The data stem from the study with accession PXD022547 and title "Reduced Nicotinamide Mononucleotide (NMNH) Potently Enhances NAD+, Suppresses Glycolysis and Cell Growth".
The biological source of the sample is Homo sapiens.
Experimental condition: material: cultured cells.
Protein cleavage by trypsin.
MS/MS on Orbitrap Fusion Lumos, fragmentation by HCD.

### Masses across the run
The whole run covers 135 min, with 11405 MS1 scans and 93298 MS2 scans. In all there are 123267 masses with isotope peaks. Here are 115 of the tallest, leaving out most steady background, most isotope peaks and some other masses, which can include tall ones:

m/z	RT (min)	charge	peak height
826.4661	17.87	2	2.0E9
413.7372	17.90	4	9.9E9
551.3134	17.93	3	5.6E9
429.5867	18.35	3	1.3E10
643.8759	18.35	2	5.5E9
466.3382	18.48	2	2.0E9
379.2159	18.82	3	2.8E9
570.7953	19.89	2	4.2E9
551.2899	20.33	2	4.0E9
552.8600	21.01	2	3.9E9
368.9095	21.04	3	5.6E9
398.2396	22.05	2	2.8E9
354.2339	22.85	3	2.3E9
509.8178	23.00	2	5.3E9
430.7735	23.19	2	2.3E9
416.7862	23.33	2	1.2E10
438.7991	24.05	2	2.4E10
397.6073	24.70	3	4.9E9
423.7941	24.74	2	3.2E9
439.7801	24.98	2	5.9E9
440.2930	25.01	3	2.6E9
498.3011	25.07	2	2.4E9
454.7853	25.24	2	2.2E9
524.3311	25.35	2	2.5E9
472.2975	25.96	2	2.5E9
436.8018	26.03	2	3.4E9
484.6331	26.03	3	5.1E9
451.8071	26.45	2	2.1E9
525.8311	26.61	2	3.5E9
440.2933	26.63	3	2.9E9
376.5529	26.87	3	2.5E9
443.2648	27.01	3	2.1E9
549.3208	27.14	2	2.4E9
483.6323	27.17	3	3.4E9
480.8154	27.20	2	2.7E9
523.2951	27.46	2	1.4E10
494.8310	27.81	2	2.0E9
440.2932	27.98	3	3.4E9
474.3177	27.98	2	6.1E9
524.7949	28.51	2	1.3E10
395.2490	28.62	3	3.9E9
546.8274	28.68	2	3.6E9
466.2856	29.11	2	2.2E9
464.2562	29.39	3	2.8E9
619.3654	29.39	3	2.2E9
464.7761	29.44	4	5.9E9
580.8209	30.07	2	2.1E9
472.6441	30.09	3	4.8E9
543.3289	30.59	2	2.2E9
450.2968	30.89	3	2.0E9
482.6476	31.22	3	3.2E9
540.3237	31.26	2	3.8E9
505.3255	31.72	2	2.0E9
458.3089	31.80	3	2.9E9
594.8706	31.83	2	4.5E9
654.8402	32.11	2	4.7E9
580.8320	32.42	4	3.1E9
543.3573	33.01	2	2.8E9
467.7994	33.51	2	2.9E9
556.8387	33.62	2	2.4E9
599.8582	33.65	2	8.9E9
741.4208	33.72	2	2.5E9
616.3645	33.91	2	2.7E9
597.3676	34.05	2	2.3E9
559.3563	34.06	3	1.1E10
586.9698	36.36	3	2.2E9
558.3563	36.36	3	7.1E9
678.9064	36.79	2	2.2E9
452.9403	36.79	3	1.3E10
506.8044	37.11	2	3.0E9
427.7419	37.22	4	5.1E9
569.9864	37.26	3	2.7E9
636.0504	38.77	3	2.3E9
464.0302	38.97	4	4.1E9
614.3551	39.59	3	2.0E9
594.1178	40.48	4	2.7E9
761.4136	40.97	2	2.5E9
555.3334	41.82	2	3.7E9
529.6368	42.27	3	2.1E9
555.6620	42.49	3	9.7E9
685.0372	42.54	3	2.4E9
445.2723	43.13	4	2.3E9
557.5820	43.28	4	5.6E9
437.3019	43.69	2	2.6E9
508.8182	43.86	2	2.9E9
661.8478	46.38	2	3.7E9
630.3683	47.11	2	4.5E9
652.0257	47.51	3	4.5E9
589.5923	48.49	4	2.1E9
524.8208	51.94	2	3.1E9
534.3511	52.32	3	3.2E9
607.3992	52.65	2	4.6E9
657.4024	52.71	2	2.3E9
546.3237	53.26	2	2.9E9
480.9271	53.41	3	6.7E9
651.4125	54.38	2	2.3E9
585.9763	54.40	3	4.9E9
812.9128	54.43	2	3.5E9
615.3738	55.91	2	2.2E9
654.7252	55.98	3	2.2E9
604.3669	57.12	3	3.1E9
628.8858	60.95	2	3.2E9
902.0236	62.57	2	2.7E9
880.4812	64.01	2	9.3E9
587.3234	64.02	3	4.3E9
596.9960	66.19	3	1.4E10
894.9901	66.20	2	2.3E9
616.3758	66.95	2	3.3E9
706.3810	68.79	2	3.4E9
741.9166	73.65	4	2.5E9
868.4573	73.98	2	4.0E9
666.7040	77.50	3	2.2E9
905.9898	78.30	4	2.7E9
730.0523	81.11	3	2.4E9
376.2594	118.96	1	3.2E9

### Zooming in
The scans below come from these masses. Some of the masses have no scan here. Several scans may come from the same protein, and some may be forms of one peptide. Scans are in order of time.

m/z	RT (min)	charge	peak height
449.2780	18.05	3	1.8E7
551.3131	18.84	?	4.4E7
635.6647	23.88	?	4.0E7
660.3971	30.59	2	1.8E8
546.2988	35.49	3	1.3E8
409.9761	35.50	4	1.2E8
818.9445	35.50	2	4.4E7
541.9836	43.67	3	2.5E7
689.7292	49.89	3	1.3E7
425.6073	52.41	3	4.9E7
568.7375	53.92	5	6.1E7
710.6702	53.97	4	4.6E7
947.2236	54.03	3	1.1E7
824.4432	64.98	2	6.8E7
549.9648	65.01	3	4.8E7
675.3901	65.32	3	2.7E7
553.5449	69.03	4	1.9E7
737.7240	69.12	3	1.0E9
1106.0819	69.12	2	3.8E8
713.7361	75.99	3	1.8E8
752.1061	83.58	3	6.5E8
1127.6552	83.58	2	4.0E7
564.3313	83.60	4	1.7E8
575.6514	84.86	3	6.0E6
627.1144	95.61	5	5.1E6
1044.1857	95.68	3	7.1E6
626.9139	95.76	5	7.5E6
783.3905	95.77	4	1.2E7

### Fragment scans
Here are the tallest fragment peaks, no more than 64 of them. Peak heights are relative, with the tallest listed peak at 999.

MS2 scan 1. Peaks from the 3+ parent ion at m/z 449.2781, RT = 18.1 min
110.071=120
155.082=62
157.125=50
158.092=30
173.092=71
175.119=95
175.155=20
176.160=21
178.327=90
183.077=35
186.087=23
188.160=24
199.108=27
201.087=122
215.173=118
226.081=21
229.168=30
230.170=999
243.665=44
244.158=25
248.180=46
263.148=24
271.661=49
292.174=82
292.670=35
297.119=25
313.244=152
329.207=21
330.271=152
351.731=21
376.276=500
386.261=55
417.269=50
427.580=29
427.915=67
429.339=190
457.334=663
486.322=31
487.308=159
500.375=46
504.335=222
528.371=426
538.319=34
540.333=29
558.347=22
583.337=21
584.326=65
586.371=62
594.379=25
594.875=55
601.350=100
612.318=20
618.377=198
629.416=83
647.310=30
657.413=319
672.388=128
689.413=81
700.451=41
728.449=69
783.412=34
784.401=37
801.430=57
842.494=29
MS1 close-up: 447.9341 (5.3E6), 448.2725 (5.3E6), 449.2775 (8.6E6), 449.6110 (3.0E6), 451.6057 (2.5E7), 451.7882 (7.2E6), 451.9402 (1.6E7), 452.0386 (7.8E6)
Hits:
1. K[TMT6plex]VAEANQK[TMT6plex]: 80%
2. [TMT6plex]-KVAEANQK[TMT6plex]: 5%
Matched peaks, taking the likeliest candidate:
cleaved tag	230.17
b2	457.33
y1	376.28
b3	528.37
b4	657.41
y2	504.34
y3	618.38
a2	429.34
y2-NH3	487.31
a1	330.27
y4-NH3	672.39
int. AE	201.09
y3-NH3	601.35
a4	629.42
y4	689.41
int. AE-CO	173.09
b5	728.45
y5-NH3	801.43
a3	500.38
a5	700.45
int. AE-H2O	183.08
y2-H2O	486.32
b2^2	229.17
int. AN-CO	158.09
b6	842.49
y2-NH3^2	244.16
int. AN	186.09
b4^2	329.21

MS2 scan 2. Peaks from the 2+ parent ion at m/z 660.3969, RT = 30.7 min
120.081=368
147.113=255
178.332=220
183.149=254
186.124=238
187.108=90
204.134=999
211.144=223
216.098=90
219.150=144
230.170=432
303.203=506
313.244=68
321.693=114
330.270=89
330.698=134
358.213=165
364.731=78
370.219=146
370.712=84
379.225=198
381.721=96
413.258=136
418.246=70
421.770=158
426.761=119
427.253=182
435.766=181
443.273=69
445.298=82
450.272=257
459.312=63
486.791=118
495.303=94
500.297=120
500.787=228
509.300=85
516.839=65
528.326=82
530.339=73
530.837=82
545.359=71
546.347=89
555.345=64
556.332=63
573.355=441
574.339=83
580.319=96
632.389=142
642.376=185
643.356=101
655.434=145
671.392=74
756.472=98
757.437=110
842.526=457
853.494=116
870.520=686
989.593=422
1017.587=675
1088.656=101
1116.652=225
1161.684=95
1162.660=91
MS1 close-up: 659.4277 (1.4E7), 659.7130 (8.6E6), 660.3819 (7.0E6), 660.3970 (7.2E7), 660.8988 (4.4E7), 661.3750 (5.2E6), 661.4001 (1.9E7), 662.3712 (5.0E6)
Hits: unassigned

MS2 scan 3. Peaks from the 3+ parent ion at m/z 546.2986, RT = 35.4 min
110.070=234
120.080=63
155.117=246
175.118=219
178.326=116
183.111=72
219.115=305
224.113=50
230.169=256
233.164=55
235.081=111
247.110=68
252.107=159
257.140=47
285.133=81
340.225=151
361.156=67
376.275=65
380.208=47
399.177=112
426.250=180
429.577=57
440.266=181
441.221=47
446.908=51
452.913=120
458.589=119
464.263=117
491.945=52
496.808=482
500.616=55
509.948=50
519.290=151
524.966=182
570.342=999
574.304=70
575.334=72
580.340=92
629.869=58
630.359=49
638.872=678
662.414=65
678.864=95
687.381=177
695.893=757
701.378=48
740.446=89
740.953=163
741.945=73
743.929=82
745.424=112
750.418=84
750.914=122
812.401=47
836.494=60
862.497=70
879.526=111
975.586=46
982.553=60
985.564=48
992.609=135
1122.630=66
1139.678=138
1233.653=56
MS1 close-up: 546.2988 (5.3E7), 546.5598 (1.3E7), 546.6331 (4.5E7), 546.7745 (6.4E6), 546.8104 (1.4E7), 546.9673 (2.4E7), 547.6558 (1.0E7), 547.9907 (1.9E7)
Hits:
1. M[Oxidation]VNHFIAEFK[TMT6plex]R: 99%
Matched peaks:
y7^2	570.34
y9^2	695.89
y8^2	638.87
y6^2	496.81
a2	219.12
cleaved tag	230.17
immonium H	110.07
y1	175.12
parent-CH4SO^3	524.97
y5^2	440.27
y8^3	426.25
y9-NH3^2	687.38
int. NH	252.11
y3^2	340.23
y7	1139.68
y6	992.61
y9^3	464.26
y10^2	745.42
int. NHF	399.18
y5	879.53
int. HF	285.13
b2-CH4SO	183.11
y5-NH3	862.50
b2	247.11
b3	361.16
y3-NH3	662.41
immonium F	120.08
y8-H2O^2	629.87
int. NH-CO	224.11
y8-NH3^2	630.36
int. HF-CO	257.14
y6-NH3	975.59

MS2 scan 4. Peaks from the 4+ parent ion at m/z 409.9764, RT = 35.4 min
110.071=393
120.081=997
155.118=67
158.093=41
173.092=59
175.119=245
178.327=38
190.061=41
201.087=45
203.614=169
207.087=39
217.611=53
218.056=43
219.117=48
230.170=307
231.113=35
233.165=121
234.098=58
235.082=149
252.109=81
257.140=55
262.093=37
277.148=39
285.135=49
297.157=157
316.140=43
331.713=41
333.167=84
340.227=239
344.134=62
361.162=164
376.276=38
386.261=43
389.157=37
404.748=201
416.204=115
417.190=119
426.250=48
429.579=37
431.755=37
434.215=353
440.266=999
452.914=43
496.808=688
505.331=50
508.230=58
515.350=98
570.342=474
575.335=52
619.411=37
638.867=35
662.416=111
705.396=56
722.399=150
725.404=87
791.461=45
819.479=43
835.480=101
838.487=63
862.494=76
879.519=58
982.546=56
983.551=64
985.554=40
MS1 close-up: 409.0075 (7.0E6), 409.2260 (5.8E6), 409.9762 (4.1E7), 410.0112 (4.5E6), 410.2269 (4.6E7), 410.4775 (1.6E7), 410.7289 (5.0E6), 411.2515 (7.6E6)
Same neutral mass as scan 3, in a different charge state and at about the same time. The peaks in common include scan 3's y1, y3^2, y5, y5^2, y6^2, y7^2, y8^2 and y8^3.
Hits:
1. M[Oxidation]VNHFIAEFK[TMT6plex]R: 99%
Matched peaks:
y5^2	440.27
immonium F	120.08
y6^2	496.81
y7^2	570.34
immonium H	110.07
b4-CH4SO	434.22
cleaved tag	230.17
y1	175.12
y3^2	340.23
y4^2	404.75
b3-CH4SO	297.16
y3-NH3	662.42
y2-NH3	515.35
int. NH	252.11
y5-NH3	862.49
int. AE-CO	173.09
y5	879.52
int. HF-CO	257.14
int. FK[TMT6plex]	505.33
int. HF	285.14
y8^3	426.25
a2	219.12
y4-NH3	791.46
int. AE	201.09
y1-NH3	158.09
y3-NH3^2	331.71
y5-NH3^2	431.76
y8^2	638.87

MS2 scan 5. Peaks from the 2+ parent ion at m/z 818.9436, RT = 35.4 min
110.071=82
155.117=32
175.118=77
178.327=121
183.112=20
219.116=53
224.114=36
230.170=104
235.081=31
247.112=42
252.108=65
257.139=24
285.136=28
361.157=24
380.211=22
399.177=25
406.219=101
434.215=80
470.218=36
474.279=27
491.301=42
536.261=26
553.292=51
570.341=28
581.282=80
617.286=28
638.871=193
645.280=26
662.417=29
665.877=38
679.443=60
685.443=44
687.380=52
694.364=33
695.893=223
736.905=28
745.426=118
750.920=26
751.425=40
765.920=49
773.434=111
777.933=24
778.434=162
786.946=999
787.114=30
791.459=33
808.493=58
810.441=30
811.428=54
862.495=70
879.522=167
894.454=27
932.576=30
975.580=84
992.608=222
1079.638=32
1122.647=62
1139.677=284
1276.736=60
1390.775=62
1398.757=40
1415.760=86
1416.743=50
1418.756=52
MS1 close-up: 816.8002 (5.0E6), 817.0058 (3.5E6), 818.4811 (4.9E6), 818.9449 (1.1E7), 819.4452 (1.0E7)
Same neutral mass as scan 3, at another charge and at about the same time. The peaks in common include scan 3's y1, y5, y6, y7, y7^2, y8^2, y9^2 and y10^2.
Hits:
1. M[Oxidation]VNHFIAEFK[TMT6plex]R: 99%
Matched peaks:
parent-CH4SO^2	786.95
y7	1139.68
y9^2	695.89
y6	992.61
y8^2	638.87
y5	879.52
y10^2	745.43
cleaved tag	230.17
y6-NH3	975.58
immonium H	110.07
b5-CH4SO	581.28
b4-CH4SO	434.22
y1	175.12
y5-NH3	862.50
int. NH	252.11
y7-NH3	1122.65
y9	1390.78
y8	1276.74
y3	679.44
y4	808.49
a2	219.12
y9-NH3^2	687.38
b2	247.11
int. NH-CO	224.11
y4-NH3	791.46
b6-CH4SO	694.36
y3-NH3	662.42
int. HF	285.14
y10-NH3^2	736.91
y7^2	570.34
a5	617.29
b5	645.28
int. NHF	399.18
b3	361.16
int. HF-CO	257.14
b2-CH4SO	183.11

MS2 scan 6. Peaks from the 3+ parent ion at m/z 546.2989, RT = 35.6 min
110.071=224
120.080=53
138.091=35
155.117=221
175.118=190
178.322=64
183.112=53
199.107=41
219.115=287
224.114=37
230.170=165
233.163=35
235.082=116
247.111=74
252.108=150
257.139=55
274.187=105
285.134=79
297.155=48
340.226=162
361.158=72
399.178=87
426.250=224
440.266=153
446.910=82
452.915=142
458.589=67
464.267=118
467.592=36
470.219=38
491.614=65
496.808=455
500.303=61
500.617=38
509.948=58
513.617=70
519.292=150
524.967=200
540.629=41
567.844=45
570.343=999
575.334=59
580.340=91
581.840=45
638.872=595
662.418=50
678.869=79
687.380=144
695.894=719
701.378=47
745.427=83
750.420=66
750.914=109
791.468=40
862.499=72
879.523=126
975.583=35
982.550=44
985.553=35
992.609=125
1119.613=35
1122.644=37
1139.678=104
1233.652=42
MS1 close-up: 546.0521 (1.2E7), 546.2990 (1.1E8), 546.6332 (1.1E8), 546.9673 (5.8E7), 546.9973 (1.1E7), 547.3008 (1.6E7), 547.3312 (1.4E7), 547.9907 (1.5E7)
Same precursor as scan 3 and at about the same time. Recurring here: scan 3's y6^2, y7, y7^2, y8^2, y8^3, y9^2, y9^3 and y10^2.
Hits:
1. M[Oxidation]VNHFIAEFK[TMT6plex]R: 99%
Matched peaks:
y7^2	570.34
y9^2	695.89
y8^2	638.87
y6^2	496.81
a2	219.12
immonium H	110.07
y8^3	426.25
parent-CH4SO^3	524.97
y1	175.12
cleaved tag	230.17
y3^2	340.23
y5^2	440.27
int. NH	252.11
y9-NH3^2	687.38
y5	879.52
y6	992.61
y9^3	464.27
y7	1139.68
int. NHF	399.18
y10^2	745.43
int. HF	285.13
b2	247.11
y5-NH3	862.50
b3	361.16
int. HF-CO	257.14
b2-CH4SO	183.11
immonium F	120.08
y3-NH3	662.42
b3-CH4SO	297.16
parent-NH3^3	540.63
y4-NH3	791.47
y7-NH3	1122.64
int. NH-CO	224.11
y6-NH3	975.58

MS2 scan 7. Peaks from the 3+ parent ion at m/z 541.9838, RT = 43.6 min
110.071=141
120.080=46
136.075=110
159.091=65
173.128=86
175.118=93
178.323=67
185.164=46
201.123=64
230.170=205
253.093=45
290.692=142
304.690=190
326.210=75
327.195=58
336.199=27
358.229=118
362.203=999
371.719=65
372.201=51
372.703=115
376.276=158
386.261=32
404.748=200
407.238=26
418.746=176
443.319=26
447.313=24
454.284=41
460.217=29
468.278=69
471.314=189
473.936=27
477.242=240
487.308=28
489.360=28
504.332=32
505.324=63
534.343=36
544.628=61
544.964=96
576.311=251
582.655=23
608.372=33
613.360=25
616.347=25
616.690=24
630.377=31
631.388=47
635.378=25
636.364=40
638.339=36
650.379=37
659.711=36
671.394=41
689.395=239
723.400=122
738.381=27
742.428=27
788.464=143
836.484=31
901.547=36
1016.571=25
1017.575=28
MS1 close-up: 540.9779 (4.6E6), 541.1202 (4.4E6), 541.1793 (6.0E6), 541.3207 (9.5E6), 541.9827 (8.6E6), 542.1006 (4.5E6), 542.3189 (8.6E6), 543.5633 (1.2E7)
Hits:
1. [TMT6plex]-QIHDLVLVGGSTR: 50%
2. [TMT6plex]-QIHDIVLVGGSTR: 50%
Matched peaks, taking the likeliest candidate:
b4^2	362.20
y6	576.31
y5	477.24
y7	689.40
cleaved tag	230.17
b3^2	304.69
b2	471.31
b5^2	418.75
y8	788.46
immonium H	110.07
b4	723.40
b1	358.23
y1	175.12
b6^2	468.28
int. HD	253.09
b2-NH3	454.28
y9	901.55
b3	608.37
b5	836.48
y5-NH3	460.22
y10 iso1	1017.58
y7-H2O^2	336.20
a2	443.32
y10	1016.57

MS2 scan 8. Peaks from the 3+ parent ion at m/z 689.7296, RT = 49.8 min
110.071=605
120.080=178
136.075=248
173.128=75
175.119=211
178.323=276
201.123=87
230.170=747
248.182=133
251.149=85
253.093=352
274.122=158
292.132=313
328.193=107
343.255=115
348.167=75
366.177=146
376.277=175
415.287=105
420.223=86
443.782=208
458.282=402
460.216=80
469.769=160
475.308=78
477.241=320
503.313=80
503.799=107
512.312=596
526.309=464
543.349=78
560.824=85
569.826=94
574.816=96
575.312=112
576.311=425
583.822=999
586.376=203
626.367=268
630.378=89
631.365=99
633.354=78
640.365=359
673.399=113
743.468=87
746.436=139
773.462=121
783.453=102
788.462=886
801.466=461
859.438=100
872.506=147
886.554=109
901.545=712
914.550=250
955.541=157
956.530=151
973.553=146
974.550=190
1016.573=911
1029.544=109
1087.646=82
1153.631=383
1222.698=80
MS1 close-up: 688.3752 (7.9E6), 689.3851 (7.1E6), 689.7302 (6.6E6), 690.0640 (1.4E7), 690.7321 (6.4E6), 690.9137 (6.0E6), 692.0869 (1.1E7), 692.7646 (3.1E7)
Hits:
1. LDK[TMT6plex]SQIHDIVLVGGSTR: 99%
Matched peaks:
b8^2	583.82
y10	1016.57
y8	788.46
cleaved tag	230.17
y9	901.55
immonium H	110.07
b7^2	526.31
b5	801.47
y6	576.31
y11	1153.63
b9^2	640.37
int. HD	253.09
y5	477.24
b6	914.55
y1	175.12
b3	586.38
int. IHD	366.18
b11^2	746.44
b8-NH3^2	575.31
a6	886.55
b5-H2O	783.45
b8-H2O^2	574.82
a2	201.12
y4	420.22
int. IH	251.15
y5-NH3	460.22

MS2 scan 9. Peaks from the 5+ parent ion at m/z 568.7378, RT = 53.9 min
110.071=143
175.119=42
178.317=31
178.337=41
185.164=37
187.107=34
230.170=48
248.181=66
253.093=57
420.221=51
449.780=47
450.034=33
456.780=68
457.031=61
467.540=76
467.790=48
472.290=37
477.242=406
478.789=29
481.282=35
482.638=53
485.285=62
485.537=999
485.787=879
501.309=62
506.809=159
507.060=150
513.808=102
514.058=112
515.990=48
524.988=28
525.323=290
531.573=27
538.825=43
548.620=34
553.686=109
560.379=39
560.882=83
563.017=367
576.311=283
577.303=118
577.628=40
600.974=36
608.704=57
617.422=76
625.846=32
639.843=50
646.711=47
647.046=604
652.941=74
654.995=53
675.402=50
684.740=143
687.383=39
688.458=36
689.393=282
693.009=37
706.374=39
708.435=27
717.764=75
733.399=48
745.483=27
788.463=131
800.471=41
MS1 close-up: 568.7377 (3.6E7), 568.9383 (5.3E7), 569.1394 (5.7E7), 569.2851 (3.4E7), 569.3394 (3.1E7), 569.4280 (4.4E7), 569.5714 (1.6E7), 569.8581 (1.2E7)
Compared with scan 8, the neutral mass is about 772.49 Da heavier. Recurring here: scan 8's y1, y4, y5, y6 and y8.
Hits:
1. [TMT6plex]-DAK[TMT6plex]LDK[TMT6plex]SQIHDIVLVGGSTR: 99%
Matched peaks:
b11^3	647.05
y5	477.24
b9^3	563.02
b8^3	525.32
y6	576.31
y7	689.39
immonium H	110.07
b12^3	684.74
y8	788.46
b13^3	717.76
b5^2	501.31
b10^3	608.70
int. HD	253.09
b7^3	482.64
y4	420.22
cleaved tag	230.17
y1	175.12

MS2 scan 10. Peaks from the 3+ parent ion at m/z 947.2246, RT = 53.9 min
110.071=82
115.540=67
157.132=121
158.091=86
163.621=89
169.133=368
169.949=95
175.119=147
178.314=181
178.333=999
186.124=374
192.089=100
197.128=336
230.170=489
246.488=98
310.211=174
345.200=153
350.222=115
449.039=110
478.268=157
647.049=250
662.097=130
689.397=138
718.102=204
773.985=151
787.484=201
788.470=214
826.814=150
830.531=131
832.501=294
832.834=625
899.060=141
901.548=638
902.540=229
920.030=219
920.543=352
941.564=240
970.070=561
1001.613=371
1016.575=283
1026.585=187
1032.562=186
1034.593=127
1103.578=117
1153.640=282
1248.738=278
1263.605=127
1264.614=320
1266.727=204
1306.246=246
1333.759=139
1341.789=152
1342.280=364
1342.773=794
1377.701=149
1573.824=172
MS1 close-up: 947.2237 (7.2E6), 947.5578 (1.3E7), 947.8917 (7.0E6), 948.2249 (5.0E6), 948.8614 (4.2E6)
Same neutral mass as scan 9, at another charge and at about the same time. Recurring here: that scan's y1, y7 and y8.
Hits:
1. [TMT6plex]-DAK[TMT6plex]LDK[TMT6plex]SQIHDIVLVGGSTR: 90%
Matched peaks:
y9	901.55
y19^3 iso1	832.83
b11^2	970.07
cleaved tag	230.17
b5	1001.61
y19^3	832.50
y10	1016.58
y11	1153.64
parent-NH3^3	941.56
y15^2	920.03
y8	788.47
y12	1266.73
b8^2	787.48
b1	345.20
y1	175.12
y7	689.40
y1-NH3	158.09
immonium H	110.07

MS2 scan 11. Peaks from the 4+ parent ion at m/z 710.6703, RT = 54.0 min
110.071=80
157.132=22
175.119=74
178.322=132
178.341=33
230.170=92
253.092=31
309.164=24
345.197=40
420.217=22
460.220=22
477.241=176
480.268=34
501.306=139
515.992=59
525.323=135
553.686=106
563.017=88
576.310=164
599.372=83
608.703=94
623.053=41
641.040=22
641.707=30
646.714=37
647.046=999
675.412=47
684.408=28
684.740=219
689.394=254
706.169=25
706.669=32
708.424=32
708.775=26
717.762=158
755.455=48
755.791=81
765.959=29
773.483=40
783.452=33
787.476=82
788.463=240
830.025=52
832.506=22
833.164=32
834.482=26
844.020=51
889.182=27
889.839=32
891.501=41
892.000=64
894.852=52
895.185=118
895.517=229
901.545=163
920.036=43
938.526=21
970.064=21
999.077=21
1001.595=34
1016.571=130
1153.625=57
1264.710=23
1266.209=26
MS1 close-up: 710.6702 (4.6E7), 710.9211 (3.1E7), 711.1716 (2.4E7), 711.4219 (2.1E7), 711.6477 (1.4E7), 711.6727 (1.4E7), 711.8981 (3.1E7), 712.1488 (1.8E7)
The same neutral mass as scan 10, in a different charge state and at about the same time. Recurring here: that scan's b11^2, y1, y7, y8, y9, y10, y11 and y15^2.
Hits:
1. [TMT6plex]-DAK[TMT6plex]LDK[TMT6plex]SQIHDIVLVGGSTR: 99%
Matched peaks:
b11^3	647.05
y7	689.39
y8	788.46
b12^3	684.74
y5	477.24
y6	576.31
y9	901.55
b13^3	717.76
b5^2	501.31
b8^3	525.32
y10	1016.57
b10^3	608.70
cleaved tag	230.17
b9^3	563.02
b8^2	787.48
b14^3 iso1	755.79
immonium H	110.07
y1	175.12
y11	1153.63
b9^2	844.02
b14^3	755.46
y15^2	920.04
b1	345.20
b5	1001.60
int. HD	253.09
b19^3	889.18
parent-H2O^4	706.17
y4	420.22
y5-NH3	460.22
b11^2	970.06

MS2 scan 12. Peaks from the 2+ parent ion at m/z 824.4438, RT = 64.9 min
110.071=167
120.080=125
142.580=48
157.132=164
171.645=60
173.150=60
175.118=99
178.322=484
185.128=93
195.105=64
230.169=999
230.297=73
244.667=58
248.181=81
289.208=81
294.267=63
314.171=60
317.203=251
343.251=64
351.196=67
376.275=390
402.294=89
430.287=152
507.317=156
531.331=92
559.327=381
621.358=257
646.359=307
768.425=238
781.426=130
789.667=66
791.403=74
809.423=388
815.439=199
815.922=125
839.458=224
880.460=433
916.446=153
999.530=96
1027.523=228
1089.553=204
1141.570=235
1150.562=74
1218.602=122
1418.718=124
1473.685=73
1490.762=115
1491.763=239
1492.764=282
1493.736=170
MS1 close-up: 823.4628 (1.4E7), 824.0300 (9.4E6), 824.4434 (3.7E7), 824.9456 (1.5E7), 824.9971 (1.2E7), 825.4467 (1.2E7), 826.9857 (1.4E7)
Hits:
1. [TMT6plex]-SLESYAFNMK[TMT6plex]: 99%
Matched peaks:
cleaved tag	230.17
b6	880.46
y1	376.28
b5	809.42
b3	559.33
b4	646.36
y3	621.36
b1	317.20
y4	768.43
b8	1141.57
b7	1027.52
y5	839.46
y7	1089.55
parent-H2O^2	815.44
y2	507.32
b2	430.29
a5	781.43
immonium F	120.08
parent-NH3^2	815.92
y8	1218.60
a7	999.53
a3	531.33
a2	402.29
a1	289.21

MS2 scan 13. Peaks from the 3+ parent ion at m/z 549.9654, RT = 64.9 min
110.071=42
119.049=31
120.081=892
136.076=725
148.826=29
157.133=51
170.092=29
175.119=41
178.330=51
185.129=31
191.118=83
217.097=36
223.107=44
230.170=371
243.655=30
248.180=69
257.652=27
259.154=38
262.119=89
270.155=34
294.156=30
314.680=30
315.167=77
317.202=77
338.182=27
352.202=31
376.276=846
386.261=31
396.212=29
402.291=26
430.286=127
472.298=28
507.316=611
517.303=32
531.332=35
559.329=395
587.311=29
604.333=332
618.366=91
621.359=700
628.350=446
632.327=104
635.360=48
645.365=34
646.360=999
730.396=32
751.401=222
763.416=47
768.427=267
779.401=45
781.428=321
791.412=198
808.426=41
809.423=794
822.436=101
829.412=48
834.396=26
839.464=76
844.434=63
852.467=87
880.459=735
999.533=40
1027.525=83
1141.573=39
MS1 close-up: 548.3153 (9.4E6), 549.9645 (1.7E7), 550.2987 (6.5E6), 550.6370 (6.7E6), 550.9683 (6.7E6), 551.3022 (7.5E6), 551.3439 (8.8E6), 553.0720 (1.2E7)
Same neutral mass as scan 12, in a different charge state and at about the same time. Recurring here: scan 12's b6, b7, b8, y1, y2, y3, y4 and y5.
Hits:
1. [TMT6plex]-SLESYAFNMK[TMT6plex]: 99%
Matched peaks:
b4	646.36
immonium F	120.08
y1	376.28
b5	809.42
b6	880.46
immonium Y	136.08
y3	621.36
y2	507.32
b4-H2O	628.35
b3	559.33
cleaved tag	230.17
y3-NH3	604.33
a5	781.43
y4	768.43
y4-NH3	751.40
b5-H2O	791.41
b2	430.29
y5-NH3	822.44
a4	618.37
int. FN	262.12
a6	852.47
b7	1027.53
b1	317.20
y5	839.46
a7	999.53
b8	1141.57
a3	531.33
a2	402.29

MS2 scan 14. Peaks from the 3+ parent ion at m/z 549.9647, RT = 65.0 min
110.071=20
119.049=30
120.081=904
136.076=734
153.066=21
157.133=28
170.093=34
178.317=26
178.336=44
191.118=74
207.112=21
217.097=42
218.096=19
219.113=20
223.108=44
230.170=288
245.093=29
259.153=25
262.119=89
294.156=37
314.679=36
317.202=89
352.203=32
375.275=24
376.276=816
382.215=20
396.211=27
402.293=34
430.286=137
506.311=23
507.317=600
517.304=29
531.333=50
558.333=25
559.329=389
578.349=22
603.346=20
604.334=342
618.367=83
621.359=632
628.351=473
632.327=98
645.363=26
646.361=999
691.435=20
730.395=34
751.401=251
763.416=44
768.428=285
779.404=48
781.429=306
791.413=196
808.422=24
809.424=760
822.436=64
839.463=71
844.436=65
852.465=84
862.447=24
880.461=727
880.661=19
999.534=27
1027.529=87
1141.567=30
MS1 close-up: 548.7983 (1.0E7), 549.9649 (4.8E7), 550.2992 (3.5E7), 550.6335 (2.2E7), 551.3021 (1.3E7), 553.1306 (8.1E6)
The same neutral mass as scan 12, in a different charge state and at about the same time. Shared peaks include that scan's b6, b7, b8, y1, y2, y3, y4 and y5.
Hits:
1. [TMT6plex]-SLESYAFNMK[TMT6plex]: 99%
Matched peaks:
b4	646.36
immonium F	120.08
y1	376.28
b5	809.42
immonium Y	136.08
b6	880.46
y3	621.36
y2	507.32
b4-H2O	628.35
b3	559.33
y3-NH3	604.33
a5	781.43
cleaved tag	230.17
y4	768.43
y4-NH3	751.40
b5-H2O	791.41
b2	430.29
b1	317.20
int. FN	262.12
b7	1027.53
a6	852.47
a4	618.37
int. AF-CO	191.12
y5	839.46
y5-NH3	822.44
a3	531.33
a2	402.29
b8	1141.57
a7	999.53
b6-H2O	862.45
y3-H2O	603.35
int. AF	219.11

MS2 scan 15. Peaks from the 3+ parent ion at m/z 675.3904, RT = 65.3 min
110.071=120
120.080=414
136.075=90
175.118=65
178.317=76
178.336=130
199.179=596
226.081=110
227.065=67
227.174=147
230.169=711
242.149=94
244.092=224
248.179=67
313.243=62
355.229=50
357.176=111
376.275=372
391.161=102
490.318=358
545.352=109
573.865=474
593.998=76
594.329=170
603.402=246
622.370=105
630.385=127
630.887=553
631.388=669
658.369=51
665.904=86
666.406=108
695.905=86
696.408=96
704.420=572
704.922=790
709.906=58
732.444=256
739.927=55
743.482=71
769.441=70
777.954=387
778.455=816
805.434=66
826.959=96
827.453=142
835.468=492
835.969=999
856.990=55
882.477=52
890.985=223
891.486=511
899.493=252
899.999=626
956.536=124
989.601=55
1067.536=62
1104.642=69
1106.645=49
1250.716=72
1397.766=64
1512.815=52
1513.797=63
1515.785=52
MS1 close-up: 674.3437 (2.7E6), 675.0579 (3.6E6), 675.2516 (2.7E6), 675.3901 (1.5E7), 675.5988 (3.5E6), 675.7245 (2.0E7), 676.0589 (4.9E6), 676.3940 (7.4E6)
Hits:
1. LLQDFFNGK[TMT6plex]ELNK[TMT6plex]: 99%
Matched peaks:
y8^2 iso1	704.92
cleaved tag	230.17
y7^2 iso1	631.39
a2	199.18
y8^2	704.42
y7^2	630.89
y10^2	835.47
y6^2	573.87
immonium F	120.08
y9^2	777.95
y1	376.28
y2	490.32
y4	732.44
y11^2	899.49
y3	603.40
int. QD	244.09
y11-NH3^2	890.99
b2	227.17
y10-NH3^2 iso1	827.45
int. LQD	357.18
y5^2	545.35
y7-NH3^2	622.37
int. QDF	391.16
y10-NH3^2	826.96
y8-NH3^2 iso1	696.41
int. LQ	242.15
y8-NH3^2	695.91
y9-NH3^2	769.44
int. NGK[TMT6plex]E	658.37
b3	355.23

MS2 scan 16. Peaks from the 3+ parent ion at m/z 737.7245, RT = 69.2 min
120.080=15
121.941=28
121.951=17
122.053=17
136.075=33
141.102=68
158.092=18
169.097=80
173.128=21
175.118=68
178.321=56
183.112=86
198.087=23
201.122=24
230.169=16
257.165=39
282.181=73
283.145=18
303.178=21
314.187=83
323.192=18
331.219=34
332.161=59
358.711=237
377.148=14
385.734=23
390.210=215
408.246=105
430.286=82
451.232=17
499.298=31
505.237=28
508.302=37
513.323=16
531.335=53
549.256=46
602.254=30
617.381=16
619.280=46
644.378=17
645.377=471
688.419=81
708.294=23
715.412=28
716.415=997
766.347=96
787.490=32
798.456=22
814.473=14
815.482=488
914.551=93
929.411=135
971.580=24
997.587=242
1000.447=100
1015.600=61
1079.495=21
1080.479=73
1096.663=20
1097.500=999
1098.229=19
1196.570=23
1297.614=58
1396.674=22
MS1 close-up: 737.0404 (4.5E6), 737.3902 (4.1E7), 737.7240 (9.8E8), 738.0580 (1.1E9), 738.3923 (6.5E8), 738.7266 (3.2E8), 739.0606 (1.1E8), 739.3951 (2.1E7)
Hits:
1. [TMT6plex]-TVTNAVVTVPAYFNDSQR: 99%
Matched peaks:
y9	1097.50
b5	716.42
b6	815.48
b4	645.38
b8-H2O	997.59
y3	390.21
y7	929.41
y8	1000.45
y6	766.35
b7	914.55
int. VT-H2O	183.11
b2	430.29
a5	688.42
int. PA	169.10
y9-NH3	1080.48
int. PA-CO	141.10
y1	175.12
b8	1015.60
int. PAY	332.16
y11	1297.61
b3	531.34
y9^2	549.26
y5	619.28
b1	331.22
immonium Y	136.08
a6	787.49
y5-NH3	602.25
y4	505.24
int. VT	201.12
y10	1196.57
b6-NH3	798.46
y12	1396.67
y2	303.18
int. VT-CO	173.13
y9-H2O	1079.50
b9-H2O	1096.66
y1-NH3	158.09
b3-H2O	513.32
cleaved tag	230.17
a4	617.38
immonium F	120.08
int. FND	377.15

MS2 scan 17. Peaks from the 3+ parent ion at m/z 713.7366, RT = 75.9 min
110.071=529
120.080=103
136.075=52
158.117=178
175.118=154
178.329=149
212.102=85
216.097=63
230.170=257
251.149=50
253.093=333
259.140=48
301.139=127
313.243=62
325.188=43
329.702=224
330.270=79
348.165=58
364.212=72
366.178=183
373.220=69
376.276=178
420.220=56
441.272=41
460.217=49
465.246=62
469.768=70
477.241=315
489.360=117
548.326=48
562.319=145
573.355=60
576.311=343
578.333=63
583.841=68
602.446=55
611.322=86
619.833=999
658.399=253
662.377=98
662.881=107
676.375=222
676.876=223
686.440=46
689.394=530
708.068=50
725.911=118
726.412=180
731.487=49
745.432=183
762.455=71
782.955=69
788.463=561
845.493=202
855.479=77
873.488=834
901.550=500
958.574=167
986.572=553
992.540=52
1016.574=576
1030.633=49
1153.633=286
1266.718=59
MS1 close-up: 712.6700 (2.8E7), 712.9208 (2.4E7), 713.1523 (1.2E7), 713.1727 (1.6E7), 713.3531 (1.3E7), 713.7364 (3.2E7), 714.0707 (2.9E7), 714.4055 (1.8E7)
Compared with scan 8, this peptide measures about 72.02 Da heavier. Shared peaks include that scan's y1, y4, y5, y6, y8, y9, y10 and y11. Shifted by that mass, divided by the ion's charge: that scan's b3 to 658.40, b5 to 873.49, b6 to 986.57, b7^2 to 562.32, b8^2 to 619.83.
Hits:
1. [TMT6plex]-LDK[Lactyl]SQIHDIVLVGGSTR: 75%
Matched peaks:
b8^2	619.83
b5	873.49
y10	1016.57
y8	788.46
b6	986.57
y7	689.39
immonium H	110.07
y9	901.55
y6	576.31
int. HD	253.09
y5	477.24
y11	1153.63
cleaved tag	230.17
b3	658.40
b3^2	329.70
b9^2 iso1	676.88
b9^2	676.38
a5	845.49
int. IHD	366.18
b4	745.43
b10^2 iso1	726.41
a6	958.57
y1	175.12
b7^2	562.32
b10^2	725.91
b8-NH3^2	611.32
b5-H2O	855.48
b4-H2O^2	364.21
b4^2	373.22
int. SQ	216.10
int. HDIV	465.25
y12	1266.72
y4	420.22
int. IH	251.15
parent-NH3^3	708.07
y5-NH3	460.22
y2-NH3	259.14
int. DIVL	441.27

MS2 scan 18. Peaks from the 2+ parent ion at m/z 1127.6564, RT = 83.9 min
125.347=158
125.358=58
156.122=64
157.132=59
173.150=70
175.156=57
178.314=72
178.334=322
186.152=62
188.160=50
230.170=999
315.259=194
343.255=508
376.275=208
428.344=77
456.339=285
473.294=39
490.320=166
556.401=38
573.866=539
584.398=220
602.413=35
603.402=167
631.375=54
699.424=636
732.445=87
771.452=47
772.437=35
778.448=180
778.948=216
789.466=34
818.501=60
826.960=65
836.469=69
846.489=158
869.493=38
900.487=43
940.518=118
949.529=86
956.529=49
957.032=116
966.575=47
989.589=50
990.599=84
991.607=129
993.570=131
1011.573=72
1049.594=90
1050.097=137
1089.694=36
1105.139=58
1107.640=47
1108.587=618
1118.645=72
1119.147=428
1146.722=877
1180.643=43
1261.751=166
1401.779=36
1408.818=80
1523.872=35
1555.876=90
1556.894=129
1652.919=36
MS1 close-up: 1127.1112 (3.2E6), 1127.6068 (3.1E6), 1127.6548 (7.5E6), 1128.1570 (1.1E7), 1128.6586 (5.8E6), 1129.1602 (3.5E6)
Against scan 15, the neutral mass is about 230.15 Da heavier. Shared peaks include that scan's y1, y2, y3, y4 and y6^2.
Hits:
1. [TMT6plex]-LLQDFFN[Deamidated]GK[TMT6plex]ELNK[TMT6plex]: 99%
Matched peaks:
cleaved tag	230.17
y6	1146.72
b4	699.42
b7	1108.59
y6^2	573.87
b1	343.26
parent-NH3^2	1119.15
b2	456.34
b3	584.40
y9^2 iso1	778.95
y1	376.28
a1	315.26
y9^2	778.45
y3	603.40
y7	1261.75
y2	490.32
b5	846.49
b6	993.57
y9	1555.88
y4	732.45
y8	1408.82
a2	428.34
parent-H2O^2	1118.65
y10-H2O^2	826.96
a5	818.50
y7^2	631.38
y12^2	956.53
y2-NH3	473.29
a3	556.40
y5	1089.69
y10-H2O	1652.92

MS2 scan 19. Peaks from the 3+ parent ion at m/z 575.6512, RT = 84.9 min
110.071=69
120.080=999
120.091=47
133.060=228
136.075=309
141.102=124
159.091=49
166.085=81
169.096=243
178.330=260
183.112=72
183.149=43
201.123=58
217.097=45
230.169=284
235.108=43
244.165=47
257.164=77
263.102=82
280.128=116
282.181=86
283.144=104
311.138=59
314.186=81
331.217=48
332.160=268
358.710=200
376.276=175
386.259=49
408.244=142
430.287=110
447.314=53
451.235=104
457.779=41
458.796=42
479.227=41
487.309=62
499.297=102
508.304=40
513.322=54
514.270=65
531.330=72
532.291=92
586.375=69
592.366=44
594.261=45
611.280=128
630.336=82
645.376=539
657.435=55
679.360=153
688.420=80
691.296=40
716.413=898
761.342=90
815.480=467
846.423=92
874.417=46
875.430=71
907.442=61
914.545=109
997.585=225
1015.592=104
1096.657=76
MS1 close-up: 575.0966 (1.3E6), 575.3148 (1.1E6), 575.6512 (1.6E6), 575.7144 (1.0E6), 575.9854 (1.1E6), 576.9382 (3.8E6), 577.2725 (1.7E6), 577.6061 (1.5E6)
Against scan 16, the neutral mass is about 486.22 Da lighter. Shared peaks include that scan's b1, b2, b3, b4, b5, b6, b7 and b8. Shifted by that mass: that scan's y5 to 133.06 (y1 here), y6 to 280.13 (y2 here), y9 to 611.28 (y5 here).
Hits:
1. [TMT6plex]-TVTNAVVTVPAYFN: 99%
Matched peaks:
immonium F	120.08
b5	716.41
b4	645.38
b6	815.48
immonium Y	136.08
cleaved tag	230.17
int. PAY	332.16
int. PA	169.10
y1	133.06
b8-H2O	997.59
y5	611.28
int. PA-CO	141.10
y2	280.13
b2	430.29
b7	914.55
int. YF-CO	283.14
b8	1015.59
y2-NH3	263.10
a5	688.42
b9-H2O	1096.66
b3	531.33
int. VT-H2O	183.11
int. YF	311.14
int. VT	201.12
b3-H2O	513.32
b1	331.22
y5-NH3	594.26
int. AY	235.11
int. PAYF	479.23

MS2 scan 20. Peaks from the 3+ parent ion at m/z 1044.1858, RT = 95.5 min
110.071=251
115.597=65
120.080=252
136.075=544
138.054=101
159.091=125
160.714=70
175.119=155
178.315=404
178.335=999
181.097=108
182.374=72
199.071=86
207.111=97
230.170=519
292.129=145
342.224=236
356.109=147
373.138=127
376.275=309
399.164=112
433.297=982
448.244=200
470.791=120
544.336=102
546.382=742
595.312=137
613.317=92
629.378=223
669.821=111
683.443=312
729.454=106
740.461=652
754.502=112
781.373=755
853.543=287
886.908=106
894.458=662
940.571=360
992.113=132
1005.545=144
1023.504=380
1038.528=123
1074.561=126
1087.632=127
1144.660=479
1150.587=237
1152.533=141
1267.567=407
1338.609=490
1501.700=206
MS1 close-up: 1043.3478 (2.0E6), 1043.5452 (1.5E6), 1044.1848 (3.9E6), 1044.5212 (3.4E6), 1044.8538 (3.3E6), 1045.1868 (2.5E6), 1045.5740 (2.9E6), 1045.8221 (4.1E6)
Hits:
1. [TMT6plex]-MSFGEIEEDAYQEDLGFSLGHLGK[TMT6plex]: 99%
Matched peaks:
y2	433.30
b5	781.37
y3	546.38
b6	894.46
y5	740.46
immonium Y	136.08
cleaved tag	230.17
b10	1338.61
y9	1144.66
b9	1267.57
b7	1023.50
y7	940.57
y4	683.44
y1	376.28
y6	853.54
immonium F	120.08
immonium H	110.07
y4^2	342.22
y10^2	629.38
b2	448.24
int. YQ	292.13
b8	1152.53
b3	595.31
int. QED	373.14
y8	1087.63
y7^2	470.79

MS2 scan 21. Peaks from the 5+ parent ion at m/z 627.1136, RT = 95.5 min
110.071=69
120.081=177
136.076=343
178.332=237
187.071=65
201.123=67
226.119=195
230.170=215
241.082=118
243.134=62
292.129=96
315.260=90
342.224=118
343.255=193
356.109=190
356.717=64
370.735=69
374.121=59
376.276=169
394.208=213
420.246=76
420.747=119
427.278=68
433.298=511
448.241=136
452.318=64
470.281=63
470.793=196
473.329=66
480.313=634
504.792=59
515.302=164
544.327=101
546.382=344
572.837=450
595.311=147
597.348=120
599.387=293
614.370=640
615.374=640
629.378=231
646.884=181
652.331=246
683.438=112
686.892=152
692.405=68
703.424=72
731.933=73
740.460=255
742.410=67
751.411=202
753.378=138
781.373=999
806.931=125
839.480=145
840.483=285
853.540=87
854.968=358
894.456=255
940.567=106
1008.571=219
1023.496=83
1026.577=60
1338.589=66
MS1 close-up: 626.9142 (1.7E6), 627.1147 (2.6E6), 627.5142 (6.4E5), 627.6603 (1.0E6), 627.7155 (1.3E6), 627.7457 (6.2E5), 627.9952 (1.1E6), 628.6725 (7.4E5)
Hits:
1. [TMT6plex]-MSFGEIEEDAYQEDLGFSLGHLGK[TMT6plex] with an M+1 precursor: 98%
Matched peaks:
b5	781.37
y2	433.30
y9^2	572.84
y3	546.38
immonium Y	136.08
b6	894.46
y5	740.46
b4	652.33
y10^2	629.38
cleaved tag	230.17
y12^2	751.41
y7^2	470.79
int. EED-H2O	356.11
immonium F	120.08
y1	376.28
y11^2	686.89
b3	595.31
a5	753.38
b2	448.24
y13-NH3^2	806.93
y4^2	342.22
y4	683.44
y7	940.57
y8^2	544.33
int. YQ	292.13
y6	853.54
b7	1023.50
a2	420.25
y5^2	370.74
immonium H	110.07
y6^2	427.28
y12-H2O^2	742.41
int. SL	201.12
b10	1338.59
int. GE	187.07
int. EI	243.13
int. EED	374.12

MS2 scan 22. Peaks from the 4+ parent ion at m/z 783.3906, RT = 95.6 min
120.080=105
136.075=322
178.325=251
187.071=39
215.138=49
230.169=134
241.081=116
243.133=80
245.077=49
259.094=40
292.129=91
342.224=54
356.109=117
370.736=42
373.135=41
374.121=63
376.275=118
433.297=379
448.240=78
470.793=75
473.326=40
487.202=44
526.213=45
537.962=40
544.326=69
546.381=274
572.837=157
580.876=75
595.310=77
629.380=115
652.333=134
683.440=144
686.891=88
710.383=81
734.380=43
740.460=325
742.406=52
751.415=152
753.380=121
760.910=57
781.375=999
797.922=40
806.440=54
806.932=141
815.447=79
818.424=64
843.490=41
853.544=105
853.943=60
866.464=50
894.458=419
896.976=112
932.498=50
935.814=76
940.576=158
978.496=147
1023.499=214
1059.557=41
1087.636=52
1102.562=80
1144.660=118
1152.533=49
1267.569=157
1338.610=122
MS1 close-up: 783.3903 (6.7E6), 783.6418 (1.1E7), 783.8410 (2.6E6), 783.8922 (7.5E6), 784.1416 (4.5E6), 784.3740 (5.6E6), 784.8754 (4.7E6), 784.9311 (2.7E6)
The same neutral mass as scan 20, at another charge and at about the same time. Recurring here: that scan's y4^2, y5, y6, y7, y7^2, y8, y9 and y10^2.
Hits:
1. [TMT6plex]-MSFGEIEEDAYQEDLGFSLGHLGK[TMT6plex]: 99%
Matched peaks:
b5	781.38
b6	894.46
y2	433.30
y5	740.46
immonium Y	136.08
y3	546.38
b7	1023.50
y7	940.58
y9^2	572.84
b9	1267.57
y12^2	751.42
y4	683.44
y13-NH3^2	806.93
cleaved tag	230.17
b4	652.33
b10	1338.61
a5	753.38
y1	376.28
y9	1144.66
int. EED-H2O	356.11
int. EE-H2O	241.08
y10^2	629.38
y14^2	896.98
y6	853.54
immonium F	120.08
int. YQ	292.13
y11^2	686.89
int. EI	243.13
y13^2	815.45
b2	448.24
b3	595.31
y7^2	470.79
y8^2	544.33
int. EED	374.12
y4^2	342.22
y13-H2O^2	806.44
y12-H2O^2	742.41
y8	1087.64
y15^2	932.50
a6	866.46
int. EI-CO	215.14
b8	1152.53
int. ED	245.08
int. IEED	487.20
y5^2	370.74
int. QED	373.14
int. EE	259.09
int. GE	187.07

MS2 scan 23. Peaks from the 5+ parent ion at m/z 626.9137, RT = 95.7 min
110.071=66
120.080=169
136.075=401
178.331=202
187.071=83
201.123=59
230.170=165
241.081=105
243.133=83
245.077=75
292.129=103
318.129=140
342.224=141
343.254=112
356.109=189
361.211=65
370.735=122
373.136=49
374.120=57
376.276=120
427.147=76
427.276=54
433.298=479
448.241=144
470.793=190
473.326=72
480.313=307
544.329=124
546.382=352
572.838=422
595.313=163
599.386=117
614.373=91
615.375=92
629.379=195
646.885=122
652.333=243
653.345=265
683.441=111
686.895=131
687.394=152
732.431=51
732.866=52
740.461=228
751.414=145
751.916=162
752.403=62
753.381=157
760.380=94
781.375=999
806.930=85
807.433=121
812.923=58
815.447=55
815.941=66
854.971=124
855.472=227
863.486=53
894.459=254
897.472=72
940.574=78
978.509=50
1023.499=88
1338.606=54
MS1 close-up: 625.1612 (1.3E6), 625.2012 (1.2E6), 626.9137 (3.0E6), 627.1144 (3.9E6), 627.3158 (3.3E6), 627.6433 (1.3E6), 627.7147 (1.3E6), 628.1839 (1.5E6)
The same neutral mass as scan 22, in a different charge state and at about the same time. Recurring here: scan 22's y7, y7^2, y8^2, y9^2, y10^2, y11^2, y12^2 and y13^2.
Hits:
1. [TMT6plex]-MSFGEIEEDAYQEDLGFSLGHLGK[TMT6plex]: 99%
Matched peaks:
b5	781.38
y2	433.30
y9^2	572.84
immonium Y	136.08
y3	546.38
b6	894.46
b4	652.33
y5	740.46
y10^2	629.38
y7^2	470.79
int. EED-H2O	356.11
immonium F	120.08
cleaved tag	230.17
b3	595.31
y12^2 iso1	751.92
a5	753.38
y11^2 iso1	687.39
y12^2	751.41
b2	448.24
y4^2	342.22
y11^2	686.90
y8^2	544.33
y5^2	370.74
y13-NH3^2 iso1	807.43
y1	376.28
y4	683.44
int. YQ	292.13
b7	1023.50
y13-NH3^2	806.93
int. GE	187.07
int. EI	243.13
y7	940.57
int. ED	245.08
immonium H	110.07
b1	361.21
int. SL	201.12
int. EED	374.12
y13^2	815.45
y6^2	427.28
b10	1338.61
int. QED	373.14

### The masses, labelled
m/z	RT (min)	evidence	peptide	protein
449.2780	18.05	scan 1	K[TMT6plex]VAEANQK[TMT6plex] (site uncertain)	PRPF31
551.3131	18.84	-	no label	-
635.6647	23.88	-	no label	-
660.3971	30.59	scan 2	no label	-
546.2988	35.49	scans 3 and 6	M[Oxidation]VNHFIAEFK[TMT6plex]R	HSPA8
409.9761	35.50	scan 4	M[Oxidation]VNHFIAEFK[TMT6plex]R	HSPA8
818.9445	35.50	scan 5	M[Oxidation]VNHFIAEFK[TMT6plex]R	HSPA8
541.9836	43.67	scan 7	[TMT6plex]-QIHDLVLVGGSTR (I or L uncertain)	HSPA8 (or a close relative)
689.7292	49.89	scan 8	LDK[TMT6plex]SQIHDIVLVGGSTR	HSPA8
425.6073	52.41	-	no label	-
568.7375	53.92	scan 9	[TMT6plex]-DAK[TMT6plex]LDK[TMT6plex]SQIHDIVLVGGSTR	HSPA8
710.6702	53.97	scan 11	[TMT6plex]-DAK[TMT6plex]LDK[TMT6plex]SQIHDIVLVGGSTR	HSPA8
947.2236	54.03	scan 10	[TMT6plex]-DAK[TMT6plex]LDK[TMT6plex]SQIHDIVLVGGSTR	HSPA8
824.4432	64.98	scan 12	[TMT6plex]-SLESYAFNMK[TMT6plex]	HSPA8
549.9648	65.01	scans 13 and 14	[TMT6plex]-SLESYAFNMK[TMT6plex]	HSPA8
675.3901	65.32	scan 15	LLQDFFNGK[TMT6plex]ELNK[TMT6plex]	HSPA8 (or a close relative)
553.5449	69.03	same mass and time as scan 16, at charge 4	[TMT6plex]-TVTNAVVTVPAYFNDSQR	HSPA8
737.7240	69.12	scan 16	[TMT6plex]-TVTNAVVTVPAYFNDSQR	HSPA8
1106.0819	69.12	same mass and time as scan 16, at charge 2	[TMT6plex]-TVTNAVVTVPAYFNDSQR	HSPA8
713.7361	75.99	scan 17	[TMT6plex]-LDK[Lactyl]SQIHDIVLVGGSTR (uncertain)	HSPA8, if the peptide is right
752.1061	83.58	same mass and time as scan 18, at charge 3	[TMT6plex]-LLQDFFN[Deamidated]GK[TMT6plex]ELNK[TMT6plex]	HSPA8 (or a close relative)
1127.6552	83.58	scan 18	[TMT6plex]-LLQDFFN[Deamidated]GK[TMT6plex]ELNK[TMT6plex]	HSPA8 (or a close relative)
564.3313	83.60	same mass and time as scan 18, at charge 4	[TMT6plex]-LLQDFFN[Deamidated]GK[TMT6plex]ELNK[TMT6plex]	HSPA8 (or a close relative)
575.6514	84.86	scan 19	[TMT6plex]-TVTNAVVTVPAYFN	HSPA8
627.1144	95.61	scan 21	[TMT6plex]-MSFGEIEEDAYQEDLGFSLGHLGK[TMT6plex] with an M+1 precursor	PRPF31
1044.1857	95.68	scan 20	[TMT6plex]-MSFGEIEEDAYQEDLGFSLGHLGK[TMT6plex]	PRPF31
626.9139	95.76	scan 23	[TMT6plex]-MSFGEIEEDAYQEDLGFSLGHLGK[TMT6plex]	PRPF31
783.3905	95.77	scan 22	[TMT6plex]-MSFGEIEEDAYQEDLGFSLGHLGK[TMT6plex]	PRPF31

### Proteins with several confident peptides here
- Scans 1, 20, 21, 22 and 23: 2 peptides of U4/U6 small nuclear ribonucleoprotein Prp31 (PRPF31, Q8WWY3). These scans cover residues 378-401 and 471-478 of its 499 residues.
- Scans 3, 4, 5, 6, 7, 8, 9, 10, 11, 12, 13, 14, 15, 16, 18 and 19: 8 peptides of Heat shock cognate 71 kDa protein (HSPA8, P11142). These scans cover residues 138-155, 237-247, 323-342, 349-361 and 541-550 of its 646 residues. 2 of the peptides could also come from a close relative. Scan 17 may belong here too.